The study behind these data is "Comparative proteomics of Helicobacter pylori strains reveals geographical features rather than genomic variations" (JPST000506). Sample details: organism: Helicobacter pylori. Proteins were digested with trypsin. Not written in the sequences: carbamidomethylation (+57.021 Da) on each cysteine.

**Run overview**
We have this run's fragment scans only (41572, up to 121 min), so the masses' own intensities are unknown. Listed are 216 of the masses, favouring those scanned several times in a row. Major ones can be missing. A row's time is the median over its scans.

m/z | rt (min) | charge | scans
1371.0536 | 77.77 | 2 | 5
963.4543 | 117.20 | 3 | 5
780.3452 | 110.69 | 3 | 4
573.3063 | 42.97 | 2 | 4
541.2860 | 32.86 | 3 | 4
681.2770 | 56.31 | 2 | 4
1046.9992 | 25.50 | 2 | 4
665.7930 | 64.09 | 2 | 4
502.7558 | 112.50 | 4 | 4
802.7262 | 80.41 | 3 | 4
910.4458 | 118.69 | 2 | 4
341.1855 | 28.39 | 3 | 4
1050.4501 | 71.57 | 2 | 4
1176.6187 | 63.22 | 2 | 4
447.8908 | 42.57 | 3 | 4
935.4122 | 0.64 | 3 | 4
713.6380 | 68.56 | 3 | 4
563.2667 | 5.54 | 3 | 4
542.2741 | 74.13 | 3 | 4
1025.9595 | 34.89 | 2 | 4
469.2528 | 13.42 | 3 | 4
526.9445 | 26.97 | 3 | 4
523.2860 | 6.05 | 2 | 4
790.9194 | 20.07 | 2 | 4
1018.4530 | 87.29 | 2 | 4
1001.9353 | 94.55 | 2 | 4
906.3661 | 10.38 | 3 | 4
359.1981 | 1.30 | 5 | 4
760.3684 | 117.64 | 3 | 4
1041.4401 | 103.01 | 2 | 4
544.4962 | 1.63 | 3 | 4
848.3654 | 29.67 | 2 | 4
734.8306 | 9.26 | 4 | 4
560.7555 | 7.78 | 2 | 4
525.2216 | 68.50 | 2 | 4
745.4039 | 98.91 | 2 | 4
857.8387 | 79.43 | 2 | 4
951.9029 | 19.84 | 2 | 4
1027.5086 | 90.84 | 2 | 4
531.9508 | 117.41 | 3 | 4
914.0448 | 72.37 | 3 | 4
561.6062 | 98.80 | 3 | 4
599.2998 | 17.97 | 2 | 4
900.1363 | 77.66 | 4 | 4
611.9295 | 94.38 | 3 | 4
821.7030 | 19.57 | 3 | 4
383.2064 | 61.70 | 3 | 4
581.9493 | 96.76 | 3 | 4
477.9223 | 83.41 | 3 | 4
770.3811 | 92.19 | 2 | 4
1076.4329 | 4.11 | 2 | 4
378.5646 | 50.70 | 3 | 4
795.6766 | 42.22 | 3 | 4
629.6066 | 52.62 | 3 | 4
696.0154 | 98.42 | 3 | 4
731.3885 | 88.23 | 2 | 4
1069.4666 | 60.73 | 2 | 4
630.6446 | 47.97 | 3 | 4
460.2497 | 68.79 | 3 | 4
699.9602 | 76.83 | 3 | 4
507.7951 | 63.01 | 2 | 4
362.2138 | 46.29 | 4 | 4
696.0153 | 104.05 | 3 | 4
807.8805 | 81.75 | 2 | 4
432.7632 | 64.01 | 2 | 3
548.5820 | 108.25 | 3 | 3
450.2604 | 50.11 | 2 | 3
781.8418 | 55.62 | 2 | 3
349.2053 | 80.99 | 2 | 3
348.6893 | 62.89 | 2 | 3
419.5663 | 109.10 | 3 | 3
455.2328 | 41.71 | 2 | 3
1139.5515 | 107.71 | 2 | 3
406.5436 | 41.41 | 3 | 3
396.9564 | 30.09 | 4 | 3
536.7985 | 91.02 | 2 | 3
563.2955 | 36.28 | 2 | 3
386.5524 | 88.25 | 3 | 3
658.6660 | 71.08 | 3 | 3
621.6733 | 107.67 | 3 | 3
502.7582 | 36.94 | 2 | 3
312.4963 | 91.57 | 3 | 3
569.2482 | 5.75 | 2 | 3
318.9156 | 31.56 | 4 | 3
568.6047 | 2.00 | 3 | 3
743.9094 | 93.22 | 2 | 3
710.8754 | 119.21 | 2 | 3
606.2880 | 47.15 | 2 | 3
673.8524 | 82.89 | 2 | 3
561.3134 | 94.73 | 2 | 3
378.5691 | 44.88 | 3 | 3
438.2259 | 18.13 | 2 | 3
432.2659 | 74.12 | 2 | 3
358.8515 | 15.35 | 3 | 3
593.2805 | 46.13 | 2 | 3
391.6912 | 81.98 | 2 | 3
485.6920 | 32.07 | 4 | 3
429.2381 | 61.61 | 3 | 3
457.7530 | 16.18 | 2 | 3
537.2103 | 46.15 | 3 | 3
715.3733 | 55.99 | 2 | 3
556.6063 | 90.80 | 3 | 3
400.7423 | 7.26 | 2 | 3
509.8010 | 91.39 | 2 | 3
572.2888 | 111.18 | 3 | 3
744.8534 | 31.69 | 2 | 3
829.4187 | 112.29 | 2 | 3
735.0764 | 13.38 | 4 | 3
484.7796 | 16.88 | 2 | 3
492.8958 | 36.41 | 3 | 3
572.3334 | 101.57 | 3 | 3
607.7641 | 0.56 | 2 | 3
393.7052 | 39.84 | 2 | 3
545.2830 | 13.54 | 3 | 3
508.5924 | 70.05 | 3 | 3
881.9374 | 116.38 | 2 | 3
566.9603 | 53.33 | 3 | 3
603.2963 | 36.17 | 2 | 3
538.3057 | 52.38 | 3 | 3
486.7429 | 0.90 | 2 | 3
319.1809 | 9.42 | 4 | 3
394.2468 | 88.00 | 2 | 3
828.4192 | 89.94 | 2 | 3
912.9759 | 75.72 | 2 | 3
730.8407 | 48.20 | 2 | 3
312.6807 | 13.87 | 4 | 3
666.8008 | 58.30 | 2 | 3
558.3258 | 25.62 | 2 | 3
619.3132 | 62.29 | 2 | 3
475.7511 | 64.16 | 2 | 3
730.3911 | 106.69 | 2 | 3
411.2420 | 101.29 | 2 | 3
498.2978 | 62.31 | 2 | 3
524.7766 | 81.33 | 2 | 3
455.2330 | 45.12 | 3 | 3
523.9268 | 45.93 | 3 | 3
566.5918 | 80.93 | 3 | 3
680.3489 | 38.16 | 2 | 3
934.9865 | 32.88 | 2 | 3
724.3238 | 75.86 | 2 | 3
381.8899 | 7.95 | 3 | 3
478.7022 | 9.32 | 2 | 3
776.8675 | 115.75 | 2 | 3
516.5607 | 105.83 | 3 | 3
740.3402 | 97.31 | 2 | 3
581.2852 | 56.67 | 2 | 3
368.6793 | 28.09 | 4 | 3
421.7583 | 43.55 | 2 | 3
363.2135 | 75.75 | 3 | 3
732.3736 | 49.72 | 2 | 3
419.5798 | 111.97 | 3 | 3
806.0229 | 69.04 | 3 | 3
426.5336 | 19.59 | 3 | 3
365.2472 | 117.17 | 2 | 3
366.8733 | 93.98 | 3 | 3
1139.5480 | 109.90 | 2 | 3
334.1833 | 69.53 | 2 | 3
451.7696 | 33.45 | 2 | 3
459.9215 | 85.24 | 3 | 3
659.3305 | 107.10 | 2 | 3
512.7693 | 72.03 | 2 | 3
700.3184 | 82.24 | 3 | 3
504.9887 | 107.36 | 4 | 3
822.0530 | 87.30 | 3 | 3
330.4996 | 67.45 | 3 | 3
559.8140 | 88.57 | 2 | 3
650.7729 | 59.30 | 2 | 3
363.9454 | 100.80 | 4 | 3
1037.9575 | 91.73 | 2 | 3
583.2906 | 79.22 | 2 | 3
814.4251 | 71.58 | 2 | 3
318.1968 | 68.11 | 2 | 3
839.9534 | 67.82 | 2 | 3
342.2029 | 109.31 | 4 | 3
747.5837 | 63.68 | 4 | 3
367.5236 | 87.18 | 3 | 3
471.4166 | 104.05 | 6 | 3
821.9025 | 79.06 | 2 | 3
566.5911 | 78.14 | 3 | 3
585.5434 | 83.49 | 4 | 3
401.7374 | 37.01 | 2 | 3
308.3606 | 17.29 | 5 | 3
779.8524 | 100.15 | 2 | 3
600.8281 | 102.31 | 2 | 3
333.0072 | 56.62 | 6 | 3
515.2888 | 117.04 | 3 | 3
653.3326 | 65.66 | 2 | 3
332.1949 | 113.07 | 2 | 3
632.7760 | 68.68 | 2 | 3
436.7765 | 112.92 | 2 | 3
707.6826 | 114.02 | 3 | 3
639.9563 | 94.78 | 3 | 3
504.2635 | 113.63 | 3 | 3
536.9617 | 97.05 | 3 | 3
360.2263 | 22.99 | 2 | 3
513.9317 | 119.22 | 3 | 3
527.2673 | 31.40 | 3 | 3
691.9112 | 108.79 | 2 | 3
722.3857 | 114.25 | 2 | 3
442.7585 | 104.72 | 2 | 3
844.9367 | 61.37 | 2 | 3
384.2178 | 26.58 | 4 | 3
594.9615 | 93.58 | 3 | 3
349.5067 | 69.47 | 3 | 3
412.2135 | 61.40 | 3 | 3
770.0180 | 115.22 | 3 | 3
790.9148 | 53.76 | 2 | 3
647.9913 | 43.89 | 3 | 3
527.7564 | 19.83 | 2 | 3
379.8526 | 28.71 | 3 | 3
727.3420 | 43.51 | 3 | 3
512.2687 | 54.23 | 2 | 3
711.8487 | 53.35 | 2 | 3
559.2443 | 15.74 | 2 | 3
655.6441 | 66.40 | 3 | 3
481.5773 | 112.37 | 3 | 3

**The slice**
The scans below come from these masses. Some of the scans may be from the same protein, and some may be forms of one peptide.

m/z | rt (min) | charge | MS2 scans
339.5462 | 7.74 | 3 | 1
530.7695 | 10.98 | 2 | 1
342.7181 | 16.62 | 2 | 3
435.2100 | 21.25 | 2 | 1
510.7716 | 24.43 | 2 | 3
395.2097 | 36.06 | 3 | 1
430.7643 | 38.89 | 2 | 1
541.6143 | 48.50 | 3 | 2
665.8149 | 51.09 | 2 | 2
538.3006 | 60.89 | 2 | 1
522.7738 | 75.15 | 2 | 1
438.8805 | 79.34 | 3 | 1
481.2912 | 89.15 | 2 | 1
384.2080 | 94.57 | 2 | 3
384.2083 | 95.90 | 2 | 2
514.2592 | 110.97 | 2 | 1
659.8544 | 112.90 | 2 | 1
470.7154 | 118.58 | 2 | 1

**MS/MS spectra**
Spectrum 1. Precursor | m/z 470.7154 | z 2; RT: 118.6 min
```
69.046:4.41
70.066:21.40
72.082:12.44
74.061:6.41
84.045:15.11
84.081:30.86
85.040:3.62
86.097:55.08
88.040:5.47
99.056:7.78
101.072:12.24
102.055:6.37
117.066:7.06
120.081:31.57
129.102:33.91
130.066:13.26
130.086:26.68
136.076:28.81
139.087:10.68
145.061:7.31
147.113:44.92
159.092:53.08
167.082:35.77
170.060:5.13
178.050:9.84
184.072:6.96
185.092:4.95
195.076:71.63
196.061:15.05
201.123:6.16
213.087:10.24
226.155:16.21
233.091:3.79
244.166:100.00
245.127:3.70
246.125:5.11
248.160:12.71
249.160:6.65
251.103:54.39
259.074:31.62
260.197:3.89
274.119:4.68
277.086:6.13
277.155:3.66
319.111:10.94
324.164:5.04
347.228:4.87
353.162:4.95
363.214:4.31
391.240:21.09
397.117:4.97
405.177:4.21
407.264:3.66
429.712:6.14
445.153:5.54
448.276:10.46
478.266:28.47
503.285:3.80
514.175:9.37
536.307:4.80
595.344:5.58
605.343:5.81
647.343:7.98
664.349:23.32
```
Labelled peaks:
y1 +K	147.11
y2 +P	244.17
y4 +SF	478.27
y5 +W	664.35
b2 +EM[+15.9949]	277.09
y1-H2O	129.10
y1-NH3	130.09
y2-H2O	226.16
y5-NH3++	324.16
b2-CH4SO	213.09
b2-H2O	259.07
b3-H2O	445.15
a1	102.06
imm P	70.07
imm E-H2O	84.05
imm K-NH3	84.08
imm F	120.08
imm W	159.09
Rank 1: EM[+15.9949]WSFPK
Match probability: 99%

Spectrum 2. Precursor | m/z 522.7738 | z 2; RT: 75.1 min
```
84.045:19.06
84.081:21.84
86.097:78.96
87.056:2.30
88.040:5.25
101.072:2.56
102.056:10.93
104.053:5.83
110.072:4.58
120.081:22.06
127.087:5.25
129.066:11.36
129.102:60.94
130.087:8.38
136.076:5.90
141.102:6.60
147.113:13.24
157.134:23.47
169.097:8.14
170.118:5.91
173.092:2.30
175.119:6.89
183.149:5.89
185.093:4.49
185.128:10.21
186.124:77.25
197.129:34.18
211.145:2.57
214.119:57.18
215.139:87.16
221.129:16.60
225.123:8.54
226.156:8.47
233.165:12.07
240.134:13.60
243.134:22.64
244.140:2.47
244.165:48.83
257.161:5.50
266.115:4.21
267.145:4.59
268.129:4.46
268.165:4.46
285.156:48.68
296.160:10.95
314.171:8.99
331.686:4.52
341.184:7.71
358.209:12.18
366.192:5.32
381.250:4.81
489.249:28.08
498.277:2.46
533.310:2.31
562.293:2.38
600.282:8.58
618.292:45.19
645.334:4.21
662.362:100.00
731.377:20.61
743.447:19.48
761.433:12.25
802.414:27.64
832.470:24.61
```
Labelled peaks:
y1 +K	147.11
y2 +P	244.17
y3 +N	358.21
y4 +M	489.25
y5 +E	618.29
y6 +L	731.38
y6++	366.19
y7 +A	802.41
b2 +EI	243.13
b3 +A	314.17
y1-H2O	129.10
y1-NH3	130.09
y2-H2O	226.16
y3-NH3	341.18
y5-H2O	600.28
b2-H2O	225.12
b3-H2O	296.16
a1	102.06
a2	215.14
imm E-H2O	84.05
imm K-NH3	84.08
imm L/I	86.10
imm N	87.06
imm M	104.05
Rank 1: EIALEMNPK
Match probability: 99%

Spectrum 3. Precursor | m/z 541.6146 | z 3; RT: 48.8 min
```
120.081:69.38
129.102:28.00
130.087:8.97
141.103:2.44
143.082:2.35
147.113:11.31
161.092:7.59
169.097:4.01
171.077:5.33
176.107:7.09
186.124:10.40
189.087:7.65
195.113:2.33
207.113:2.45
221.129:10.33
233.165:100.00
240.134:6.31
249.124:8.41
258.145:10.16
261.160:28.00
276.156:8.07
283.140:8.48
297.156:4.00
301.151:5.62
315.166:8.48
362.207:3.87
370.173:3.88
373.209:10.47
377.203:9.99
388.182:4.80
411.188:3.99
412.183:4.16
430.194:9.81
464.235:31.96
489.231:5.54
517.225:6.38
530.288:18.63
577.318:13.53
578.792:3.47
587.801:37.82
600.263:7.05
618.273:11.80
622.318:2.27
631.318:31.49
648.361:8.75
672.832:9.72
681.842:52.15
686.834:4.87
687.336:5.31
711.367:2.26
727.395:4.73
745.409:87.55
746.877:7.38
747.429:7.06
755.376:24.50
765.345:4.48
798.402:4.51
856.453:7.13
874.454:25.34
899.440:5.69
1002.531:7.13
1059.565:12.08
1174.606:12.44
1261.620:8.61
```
Labelled peaks:
y1 +K	147.11
y3 +NT	362.21
y13++	755.38
b9	1059.57
b9++	530.29
b10 +D	1174.61
b10++	587.80
b11 +S	1261.62
b11++	631.32
y1-H2O	129.10
y1-NH3	130.09
y12-H2O++	681.84
b10-H2O++	578.79
b11-H2O++	622.32
imm F	120.08
Rank 1: IEALDEIFKDSNTK
Match probability: 30%

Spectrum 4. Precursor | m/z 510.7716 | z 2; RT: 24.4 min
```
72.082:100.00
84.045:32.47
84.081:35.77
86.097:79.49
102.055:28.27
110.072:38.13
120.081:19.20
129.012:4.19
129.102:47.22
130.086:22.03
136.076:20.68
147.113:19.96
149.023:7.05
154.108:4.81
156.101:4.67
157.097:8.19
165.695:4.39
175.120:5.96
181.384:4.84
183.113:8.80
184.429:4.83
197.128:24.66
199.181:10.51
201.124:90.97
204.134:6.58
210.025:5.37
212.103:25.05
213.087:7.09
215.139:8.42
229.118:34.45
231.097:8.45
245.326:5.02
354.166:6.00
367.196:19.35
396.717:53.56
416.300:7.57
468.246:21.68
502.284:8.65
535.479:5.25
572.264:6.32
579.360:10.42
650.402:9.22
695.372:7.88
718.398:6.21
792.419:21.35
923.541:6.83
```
Labelled peaks:
y1 +K	147.11
y2 +G	204.13
y3 +Y	367.20
y4 +T	468.25
y6 +NL	695.37
y7 +P	792.42
y7++	396.72
b2 +VE	229.12
y1-H2O	129.10
y1-NH3	130.09
a2	201.12
internal-LT-H2O	197.13
internal-PN	212.10
internal-LT	215.14
imm V	72.08
imm E-H2O	84.05
imm K-NH3	84.08
imm L/I	86.10
imm E	102.06
imm Y	136.08
Rank 1: VEPNLTYGK
Match probability: 99%

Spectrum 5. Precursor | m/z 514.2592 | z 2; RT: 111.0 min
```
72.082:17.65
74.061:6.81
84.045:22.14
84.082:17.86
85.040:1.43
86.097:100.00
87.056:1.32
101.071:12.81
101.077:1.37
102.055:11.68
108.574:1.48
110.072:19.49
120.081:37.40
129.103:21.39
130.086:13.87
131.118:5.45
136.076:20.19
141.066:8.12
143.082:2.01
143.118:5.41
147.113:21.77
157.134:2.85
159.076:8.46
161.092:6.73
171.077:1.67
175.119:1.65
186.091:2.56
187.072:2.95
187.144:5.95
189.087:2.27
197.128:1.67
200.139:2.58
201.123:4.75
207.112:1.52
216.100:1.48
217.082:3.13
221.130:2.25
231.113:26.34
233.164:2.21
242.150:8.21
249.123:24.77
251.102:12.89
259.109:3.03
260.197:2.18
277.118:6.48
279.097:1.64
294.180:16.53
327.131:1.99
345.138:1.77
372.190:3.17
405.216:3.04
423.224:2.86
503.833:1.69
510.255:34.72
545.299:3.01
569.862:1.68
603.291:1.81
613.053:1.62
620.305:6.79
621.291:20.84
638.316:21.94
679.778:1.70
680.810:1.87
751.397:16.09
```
Labelled peaks:
y1 +K	147.11
y2 +F	294.18
y3 +E	423.22
y4 +S	510.26
y5 +Q	638.32
y6 +L	751.40
b2 +EF	277.12
y1-H2O	129.10
y1-NH3	130.09
y3-H2O	405.22
y5-H2O	620.31
y5-NH3	621.29
b2-H2O	259.11
b3-H2O	372.19
a1	102.06
a2	249.12
internal-SE-CO	189.09
internal-QS	216.10
internal-SE	217.08
internal-LQ	242.15
internal-QSE-H2O	327.13
internal-QSE	345.14
imm E-H2O	84.05
imm K-NH3	84.08
imm L/I	86.10
imm Q	101.07
imm F	120.08
Rank 1: EFLQSEFK
Match probability: 99%

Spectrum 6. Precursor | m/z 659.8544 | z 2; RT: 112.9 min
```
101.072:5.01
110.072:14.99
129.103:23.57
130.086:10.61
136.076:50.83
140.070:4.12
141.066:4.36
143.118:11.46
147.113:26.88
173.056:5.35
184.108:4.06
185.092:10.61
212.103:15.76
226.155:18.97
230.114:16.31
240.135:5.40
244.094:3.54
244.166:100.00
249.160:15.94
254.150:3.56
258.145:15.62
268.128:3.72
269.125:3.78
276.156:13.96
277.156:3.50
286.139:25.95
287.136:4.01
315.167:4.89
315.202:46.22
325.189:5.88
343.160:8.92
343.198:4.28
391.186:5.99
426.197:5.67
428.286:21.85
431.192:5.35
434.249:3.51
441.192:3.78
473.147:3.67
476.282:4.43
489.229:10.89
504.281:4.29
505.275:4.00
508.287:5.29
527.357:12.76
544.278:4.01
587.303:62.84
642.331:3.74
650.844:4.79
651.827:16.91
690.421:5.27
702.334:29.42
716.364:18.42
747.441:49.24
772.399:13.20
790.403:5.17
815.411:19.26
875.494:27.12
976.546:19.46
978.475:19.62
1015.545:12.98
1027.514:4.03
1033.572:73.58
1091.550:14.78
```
Labelled peaks:
y1 +K	147.11
y2 +P	244.17
y3 +A	315.20
y4 +L	428.29
y5 +V	527.36
y6 +Y	690.42
y7 +G	747.44
y8 +Q	875.49
y9 +T	976.55
y10 +G	1033.57
b2 +DG	173.06
b3 +I	286.14
b4 +G	343.16
y1-H2O	129.10
y1-NH3	130.09
y2-H2O	226.16
y10-H2O	1015.55
y10-H2O++	508.29
b3-H2O	268.13
b5-H2O	426.20
a3	258.15
a4	315.17
parent-H2O++	650.84
internal-GTQ-H2O	269.13
internal-GTQ	287.14
imm Q	101.07
imm Y	136.08
Rank 1: DGIGTQGYVLAPK
Match probability: 99%
Likely interfering peptide: QTLYIDPVDEK/2 at m/z 660.84, with b2 230.11, y2 276.16, b3 343.20, y3 391.19, y5 587.30, y6 702.33, y7 815.41, y8 978.48

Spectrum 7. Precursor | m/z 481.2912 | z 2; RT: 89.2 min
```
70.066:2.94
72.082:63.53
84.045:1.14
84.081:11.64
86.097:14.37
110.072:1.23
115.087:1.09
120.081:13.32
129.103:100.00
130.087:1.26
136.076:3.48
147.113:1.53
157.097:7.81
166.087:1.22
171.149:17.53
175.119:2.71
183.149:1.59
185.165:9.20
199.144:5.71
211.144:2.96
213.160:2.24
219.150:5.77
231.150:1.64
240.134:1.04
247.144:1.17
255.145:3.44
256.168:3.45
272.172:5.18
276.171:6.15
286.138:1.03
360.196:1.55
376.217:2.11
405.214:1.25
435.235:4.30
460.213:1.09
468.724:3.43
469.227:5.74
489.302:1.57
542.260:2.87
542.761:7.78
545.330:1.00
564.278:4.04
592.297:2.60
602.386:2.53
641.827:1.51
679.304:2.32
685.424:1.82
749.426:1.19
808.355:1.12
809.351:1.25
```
Labelled peaks:
y1 +K	147.11
y4 +TGA	376.22
y5 +L	489.30
y6 +L	602.39
y7 +M[+15.9949]	749.43
b2 +LV	213.16
b3 +M[+15.9949]	360.20
y1-H2O	129.10
y1-NH3	130.09
y7-CH4SO	685.42
a2	185.17
imm V	72.08
imm K-NH3	84.08
imm L/I	86.10
Rank 1: LVM[+15.9949]LLTGAK
Match probability: 99%
Likely interfering peptide: GVVVFKEDEYPR/3 at m/z 479.92, with b2 157.10, y1 175.12, b3 256.17, y2 272.17, y3 435.24, y4 564.28, y5 679.30

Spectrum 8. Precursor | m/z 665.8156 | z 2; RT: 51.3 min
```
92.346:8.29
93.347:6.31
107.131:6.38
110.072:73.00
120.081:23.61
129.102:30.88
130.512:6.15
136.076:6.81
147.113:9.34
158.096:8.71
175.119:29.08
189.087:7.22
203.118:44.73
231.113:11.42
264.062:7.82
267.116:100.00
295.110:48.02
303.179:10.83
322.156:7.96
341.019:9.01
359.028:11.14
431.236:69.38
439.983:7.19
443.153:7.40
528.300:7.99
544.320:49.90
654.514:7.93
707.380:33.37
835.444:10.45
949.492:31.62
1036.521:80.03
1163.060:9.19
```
Labelled peaks:
y1 +R	175.12
y2 +Q	303.18
y3 +Q	431.24
y4 +I	544.32
y5 +Y	707.38
y6 +Q	835.44
y7 +N	949.49
y8 +S	1036.52
b2 +M[+15.9949]F	295.11
b2-CH4SO	231.11
a2	267.12
imm F	120.08
imm Y	136.08
Rank 1: M[+15.9949]FSNQYIQQR
Match probability: 99%

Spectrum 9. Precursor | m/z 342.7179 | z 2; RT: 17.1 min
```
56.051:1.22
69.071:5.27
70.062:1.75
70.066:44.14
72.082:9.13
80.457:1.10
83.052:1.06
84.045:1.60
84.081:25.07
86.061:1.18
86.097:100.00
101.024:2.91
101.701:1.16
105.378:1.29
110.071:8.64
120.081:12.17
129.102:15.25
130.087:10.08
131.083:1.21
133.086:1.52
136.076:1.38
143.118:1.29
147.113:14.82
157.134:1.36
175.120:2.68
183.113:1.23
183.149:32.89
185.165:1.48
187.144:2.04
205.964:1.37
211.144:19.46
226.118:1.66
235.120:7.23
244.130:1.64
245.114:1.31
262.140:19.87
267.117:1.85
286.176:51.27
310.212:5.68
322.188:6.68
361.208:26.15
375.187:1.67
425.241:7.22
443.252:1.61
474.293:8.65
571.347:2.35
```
Labelled peaks: none
Rank 1: unknown

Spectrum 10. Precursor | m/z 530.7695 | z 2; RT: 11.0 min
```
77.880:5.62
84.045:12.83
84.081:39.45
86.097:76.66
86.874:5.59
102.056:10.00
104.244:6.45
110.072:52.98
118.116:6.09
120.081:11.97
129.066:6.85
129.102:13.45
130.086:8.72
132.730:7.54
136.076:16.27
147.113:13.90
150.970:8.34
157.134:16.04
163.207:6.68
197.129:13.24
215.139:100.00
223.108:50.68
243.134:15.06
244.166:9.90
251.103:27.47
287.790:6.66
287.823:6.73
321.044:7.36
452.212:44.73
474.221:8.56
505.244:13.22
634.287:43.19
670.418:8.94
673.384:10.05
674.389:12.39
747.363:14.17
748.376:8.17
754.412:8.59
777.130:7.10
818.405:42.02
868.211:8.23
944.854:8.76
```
Compared with scan 2, the neutral mass is about 15.99 Da heavier. The peaks in common include scan 2's b2, y1 and y2. Shifted by that mass: scan 2's y4 to 505.24, y5 to 634.29, y7 to 818.41.
Labelled peaks:
y1 +K	147.11
y2 +P	244.17
y4 +M[+15.9949]N	505.24
y5 +E	634.29
y7 +AL	818.41
b2 +EI	243.13
y1-H2O	129.10
y1-NH3	130.09
y7-CH4SO	754.41
a1	102.06
a2	215.14
imm E-H2O	84.05
imm K-NH3	84.08
imm L/I	86.10
Rank 1: EIALEM[+15.9949]NPK
Match probability: 99%

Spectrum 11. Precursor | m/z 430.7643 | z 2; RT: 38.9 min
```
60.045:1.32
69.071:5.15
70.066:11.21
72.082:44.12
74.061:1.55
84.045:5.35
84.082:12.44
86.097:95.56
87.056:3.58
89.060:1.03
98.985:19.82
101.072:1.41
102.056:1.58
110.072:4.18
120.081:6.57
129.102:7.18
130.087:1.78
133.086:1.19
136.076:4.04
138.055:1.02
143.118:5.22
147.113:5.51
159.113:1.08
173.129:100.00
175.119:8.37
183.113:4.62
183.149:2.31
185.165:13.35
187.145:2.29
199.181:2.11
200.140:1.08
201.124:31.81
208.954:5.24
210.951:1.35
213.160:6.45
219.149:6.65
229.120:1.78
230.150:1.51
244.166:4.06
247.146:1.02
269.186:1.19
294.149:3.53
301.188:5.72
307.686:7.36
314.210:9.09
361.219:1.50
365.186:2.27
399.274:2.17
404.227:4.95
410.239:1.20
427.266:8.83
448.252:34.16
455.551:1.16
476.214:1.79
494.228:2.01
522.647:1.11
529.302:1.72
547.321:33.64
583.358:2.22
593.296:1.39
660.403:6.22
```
Labelled peaks:
y1 +R	175.12
y3 +SV	361.22
y4 +S	448.25
y5 +V	547.32
y6 +I	660.40
b2 +SL	201.12
b3 +I	314.21
b2-H2O	183.11
a1	60.05
a2	173.13
internal-IV-CO	185.17
internal-IV	213.16
imm V	72.08
imm L/I	86.10
Rank 1: SLIVSSVR
Match probability: 95%
Likely interfering peptide: KGQIVGIVEAM[+15.9949]K/3 at m/z 430.25, with y1 147.11, y2 294.15, y3 365.19, b4 427.27, y4 494.23, b6 583.36, y5 593.30

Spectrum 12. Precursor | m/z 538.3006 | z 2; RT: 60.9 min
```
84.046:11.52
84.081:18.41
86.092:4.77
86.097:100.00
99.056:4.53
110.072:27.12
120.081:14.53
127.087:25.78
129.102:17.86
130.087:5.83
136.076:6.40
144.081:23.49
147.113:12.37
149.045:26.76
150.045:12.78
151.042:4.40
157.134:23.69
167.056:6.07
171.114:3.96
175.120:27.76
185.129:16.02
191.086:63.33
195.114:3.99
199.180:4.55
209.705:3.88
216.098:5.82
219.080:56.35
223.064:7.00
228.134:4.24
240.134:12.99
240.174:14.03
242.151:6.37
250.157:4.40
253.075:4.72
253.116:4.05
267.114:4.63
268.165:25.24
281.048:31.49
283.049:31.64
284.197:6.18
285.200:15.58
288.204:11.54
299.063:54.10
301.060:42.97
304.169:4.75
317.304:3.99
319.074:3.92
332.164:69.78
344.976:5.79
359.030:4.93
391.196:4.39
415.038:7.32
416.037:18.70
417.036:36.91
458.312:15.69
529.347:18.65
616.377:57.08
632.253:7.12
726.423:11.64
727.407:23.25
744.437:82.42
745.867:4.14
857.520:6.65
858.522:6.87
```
Labelled peaks:
y1 +R	175.12
y2 +L	288.20
y4 +GL	458.31
y5 +A	529.35
y6 +S	616.38
y7 +Q	744.44
y8 +I	857.52
b2 +M[+15.9949]A	219.08
b3 +I	332.16
y7-H2O	726.42
y7-NH3	727.41
b3-CH4SO	268.17
a2	191.09
a3	304.17
internal-AI-CO	157.13
internal-GL	171.11
internal-AI	185.13
internal-QS	216.10
internal-IQ	242.15
internal-GLL	284.20
imm Q-NH3	84.05
imm L/I	86.10
y8 M+1	858.52
Rank 1: M[+15.9949]AIQSAGLLR
Match probability: 98%

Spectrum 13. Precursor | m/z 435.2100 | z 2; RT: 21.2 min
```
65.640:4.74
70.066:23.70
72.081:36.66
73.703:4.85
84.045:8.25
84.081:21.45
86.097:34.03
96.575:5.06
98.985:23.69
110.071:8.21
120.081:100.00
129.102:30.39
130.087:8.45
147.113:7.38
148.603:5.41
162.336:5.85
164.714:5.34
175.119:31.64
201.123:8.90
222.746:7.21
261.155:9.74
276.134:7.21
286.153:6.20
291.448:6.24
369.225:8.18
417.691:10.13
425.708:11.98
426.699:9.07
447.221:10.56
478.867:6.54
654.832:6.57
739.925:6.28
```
Labelled peaks: none
Rank 1: unknown

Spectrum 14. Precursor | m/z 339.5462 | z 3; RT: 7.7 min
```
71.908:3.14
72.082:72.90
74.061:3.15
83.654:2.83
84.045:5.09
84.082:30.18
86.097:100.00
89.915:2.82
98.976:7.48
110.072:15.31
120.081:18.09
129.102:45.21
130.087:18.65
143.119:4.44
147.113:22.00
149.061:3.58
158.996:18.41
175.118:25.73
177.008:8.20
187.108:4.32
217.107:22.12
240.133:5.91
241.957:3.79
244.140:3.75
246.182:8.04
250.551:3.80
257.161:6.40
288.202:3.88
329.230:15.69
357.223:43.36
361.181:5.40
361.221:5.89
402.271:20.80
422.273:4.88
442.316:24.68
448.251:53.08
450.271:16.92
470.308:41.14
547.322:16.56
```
Compared with scan 11, this peptide measures about 156.10 Da heavier. Shared peaks include that scan's y1, y3, y4 and y5. Shifted by that mass: that scan's b2 to 357.22 (b3 here), b3 to 470.31 (b4 here).
Labelled peaks:
y1 +R	175.12
y3 +SV	361.22
y4 +S	448.25
y5 +V	547.32
b2 +RS	244.14
b3 +L	357.22
b4 +I	470.31
y2-NH3	257.16
a3	329.23
a4	442.32
internal-VS	187.11
imm V	72.08
imm L/I	86.10
Rank 1: RSLIVSSVR
Match probability: 99%

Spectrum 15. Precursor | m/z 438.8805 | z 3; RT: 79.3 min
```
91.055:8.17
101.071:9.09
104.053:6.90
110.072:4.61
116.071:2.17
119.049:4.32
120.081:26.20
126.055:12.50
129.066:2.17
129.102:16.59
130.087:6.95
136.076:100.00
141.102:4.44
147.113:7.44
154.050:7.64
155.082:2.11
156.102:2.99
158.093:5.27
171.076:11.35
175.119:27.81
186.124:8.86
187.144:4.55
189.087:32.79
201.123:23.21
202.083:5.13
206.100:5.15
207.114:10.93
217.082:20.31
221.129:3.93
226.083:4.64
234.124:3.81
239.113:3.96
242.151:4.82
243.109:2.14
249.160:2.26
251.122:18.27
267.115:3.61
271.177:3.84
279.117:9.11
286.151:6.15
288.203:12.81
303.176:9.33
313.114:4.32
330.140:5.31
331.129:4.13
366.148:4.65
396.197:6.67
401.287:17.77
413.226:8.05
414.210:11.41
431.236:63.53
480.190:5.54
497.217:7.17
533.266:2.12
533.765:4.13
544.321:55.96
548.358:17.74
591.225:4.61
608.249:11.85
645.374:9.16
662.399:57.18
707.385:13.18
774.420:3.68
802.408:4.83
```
Against scan 8, the neutral mass is about 16.00 Da lighter. The peaks in common include that scan's y1, y2, y3, y4 and y5. Moved by the same mass: that scan's b2 to 279.12.
Labelled peaks:
y1 +R	175.12
y2 +Q	303.18
y3 +Q	431.24
y4 +I	544.32
y5 +Y	707.39
b2 +MF	279.12
b3 +S	366.15
b4 +N	480.19
b5 +Q	608.25
y1-NH3	158.09
y2-NH3	286.15
y3-H2O	413.23
y3-NH3	414.21
b5-NH3	591.23
a2	251.12
internal-SN	202.08
internal-IQ	242.15
internal-NQ	243.11
internal-SNQ	330.14
imm Q	101.07
imm M	104.05
imm F	120.08
imm Y	136.08
Rank 1: MFSNQYIQQR
Match probability: 99%

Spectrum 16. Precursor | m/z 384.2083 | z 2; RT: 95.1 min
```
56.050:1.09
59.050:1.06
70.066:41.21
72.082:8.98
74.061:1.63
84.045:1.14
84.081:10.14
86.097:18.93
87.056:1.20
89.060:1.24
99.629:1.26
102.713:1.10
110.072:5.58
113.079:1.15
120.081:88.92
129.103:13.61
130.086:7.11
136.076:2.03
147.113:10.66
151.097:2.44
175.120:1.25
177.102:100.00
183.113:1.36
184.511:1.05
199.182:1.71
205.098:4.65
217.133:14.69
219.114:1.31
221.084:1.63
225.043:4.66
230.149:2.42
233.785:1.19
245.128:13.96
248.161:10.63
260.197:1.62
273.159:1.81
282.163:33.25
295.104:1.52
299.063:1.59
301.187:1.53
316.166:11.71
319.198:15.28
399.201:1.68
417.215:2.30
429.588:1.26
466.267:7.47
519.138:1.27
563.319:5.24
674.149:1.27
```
Labelled peaks:
y1 +K	147.11
y2 +T	248.16
y3 +A	319.20
y4 +F	466.27
y5 +P	563.32
y5++	282.16
b2 +GF	205.10
y1-H2O	129.10
y1-NH3	130.09
y2-H2O	230.15
y3-H2O	301.19
y5-H2O++	273.16
a2	177.10
internal-FP-CO	217.13
internal-FA	219.11
internal-FP	245.13
internal-PFA	316.17
internal-PFAT	417.22
imm P	70.07
imm T	74.06
imm K-NH3	84.08
imm F	120.08
Rank 1: GFPFATK
Match probability: 99%

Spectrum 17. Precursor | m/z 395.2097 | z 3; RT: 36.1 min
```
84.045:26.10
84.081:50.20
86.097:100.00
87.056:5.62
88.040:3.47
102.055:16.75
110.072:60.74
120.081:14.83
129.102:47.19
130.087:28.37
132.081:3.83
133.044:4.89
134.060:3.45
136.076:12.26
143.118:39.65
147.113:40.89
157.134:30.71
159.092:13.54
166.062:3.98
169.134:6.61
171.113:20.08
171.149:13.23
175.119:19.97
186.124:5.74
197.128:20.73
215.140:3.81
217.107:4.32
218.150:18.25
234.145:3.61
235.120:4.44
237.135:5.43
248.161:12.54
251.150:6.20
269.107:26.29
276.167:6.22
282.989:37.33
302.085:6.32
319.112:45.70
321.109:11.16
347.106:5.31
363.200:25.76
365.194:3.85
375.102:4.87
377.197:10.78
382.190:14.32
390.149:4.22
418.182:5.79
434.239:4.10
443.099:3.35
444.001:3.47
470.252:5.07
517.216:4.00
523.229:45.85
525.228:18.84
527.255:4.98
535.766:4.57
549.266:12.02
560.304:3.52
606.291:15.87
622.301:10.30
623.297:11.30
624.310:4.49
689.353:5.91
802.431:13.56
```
Labelled peaks:
y1 +K	147.11
y2 +A	218.15
y5 +ENV	560.30
y6 +E	689.35
y7 +L	802.43
y8++ +H	470.25
y9++ +M	535.77
b3 +LMH	382.19
y1-H2O	129.10
y1-NH3	130.09
y9-NH3++	527.26
imm E-H2O	84.05
imm K-NH3	84.08
imm L/I	86.10
imm N	87.06
imm E	102.06
imm H	110.07
Rank 1: LMHLEENVAK
Match probability: 99%

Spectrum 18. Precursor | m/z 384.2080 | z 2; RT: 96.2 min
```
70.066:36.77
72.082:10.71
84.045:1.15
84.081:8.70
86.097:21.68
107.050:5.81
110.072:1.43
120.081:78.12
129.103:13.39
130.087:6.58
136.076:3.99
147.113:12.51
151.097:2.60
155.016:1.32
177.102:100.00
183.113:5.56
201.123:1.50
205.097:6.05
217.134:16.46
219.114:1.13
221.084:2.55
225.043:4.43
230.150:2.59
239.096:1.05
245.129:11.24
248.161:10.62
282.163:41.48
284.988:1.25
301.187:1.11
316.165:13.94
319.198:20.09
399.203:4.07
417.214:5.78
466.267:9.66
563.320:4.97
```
Same precursor as scan 16. Shared peaks include scan 16's b2, y1, y2, y3, y4, y5 and y5++.
Labelled peaks:
y1 +K	147.11
y2 +T	248.16
y3 +A	319.20
y4 +F	466.27
y5 +P	563.32
y5++	282.16
b2 +GF	205.10
y1-H2O	129.10
y1-NH3	130.09
y2-H2O	230.15
y3-H2O	301.19
a2	177.10
internal-FP-CO	217.13
internal-FA	219.11
internal-FP	245.13
internal-PFA	316.17
internal-PFAT	417.21
imm P	70.07
imm K-NH3	84.08
imm F	120.08
Rank 1: GFPFATK
Match probability: 99%

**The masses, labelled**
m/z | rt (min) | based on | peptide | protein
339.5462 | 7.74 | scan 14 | RSLIVSSVR | lysS
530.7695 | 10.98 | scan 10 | EIALEM[+15.9949]NPK | Lipoprotein (A0AAE7TRS9)
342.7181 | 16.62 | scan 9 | unassigned | -
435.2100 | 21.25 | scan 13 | unassigned | -
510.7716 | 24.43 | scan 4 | VEPNLTYGK | lysS
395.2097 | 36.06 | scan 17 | LMHLEENVAK | Lipooligosaccharide 5G8 epitope biosynthesis-associated protein (Lex2B) (A0A2T6VN82)
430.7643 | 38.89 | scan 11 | SLIVSSVR | lysS
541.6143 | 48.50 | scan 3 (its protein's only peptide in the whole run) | IEALDEIFKDSNTK (only a guess) | ATP-binding protein (A0AAD1G3H7), if the peptide is right (rests on one peptide)
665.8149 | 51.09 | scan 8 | M[+15.9949]FSNQYIQQR | lysS
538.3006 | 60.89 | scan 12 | M[+15.9949]AIQSAGLLR | a variant or close relative of Lipoprotein (A0AAE7TRS9)
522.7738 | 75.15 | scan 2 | EIALEMNPK | Lipoprotein (A0AAE7TRS9)
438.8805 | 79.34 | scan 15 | MFSNQYIQQR | lysS
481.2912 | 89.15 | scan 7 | LVM[+15.9949]LLTGAK | lysS
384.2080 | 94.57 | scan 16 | GFPFATK | lysS
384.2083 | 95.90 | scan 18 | GFPFATK | lysS
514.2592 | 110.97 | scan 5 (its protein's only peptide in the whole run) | EFLQSEFK | ung (rests on one peptide)
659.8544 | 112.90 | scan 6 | DGIGTQGYVLAPK | Lipooligosaccharide 5G8 epitope biosynthesis-associated protein (Lex2B) (A0A2T6VN82)
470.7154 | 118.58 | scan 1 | EM[+15.9949]WSFPK | Lipoprotein (A0AAE7TRS9)

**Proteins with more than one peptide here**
- Scans 1, 2, 10 and 12: 3 peptides of Lipoprotein (HG562_06865, A0AAE7TRS9) or of its close relatives.
- Scans 4, 7, 8, 11, 14, 15, 16 and 18: 6 peptides of Lysine--tRNA ligase (lysS, P56126). These scans cover residues 1-10, 115-121, 176-184, 349-357 and 469-477 of its 501 residues.
- Scans 6 and 17: 2 peptides of Lipooligosaccharide 5G8 epitope biosynthesis-associated protein (Lex2B) (C2R72_03210, A0A2T6VN82). These scans cover residues 153-162 and 178-190 of its 277 residues.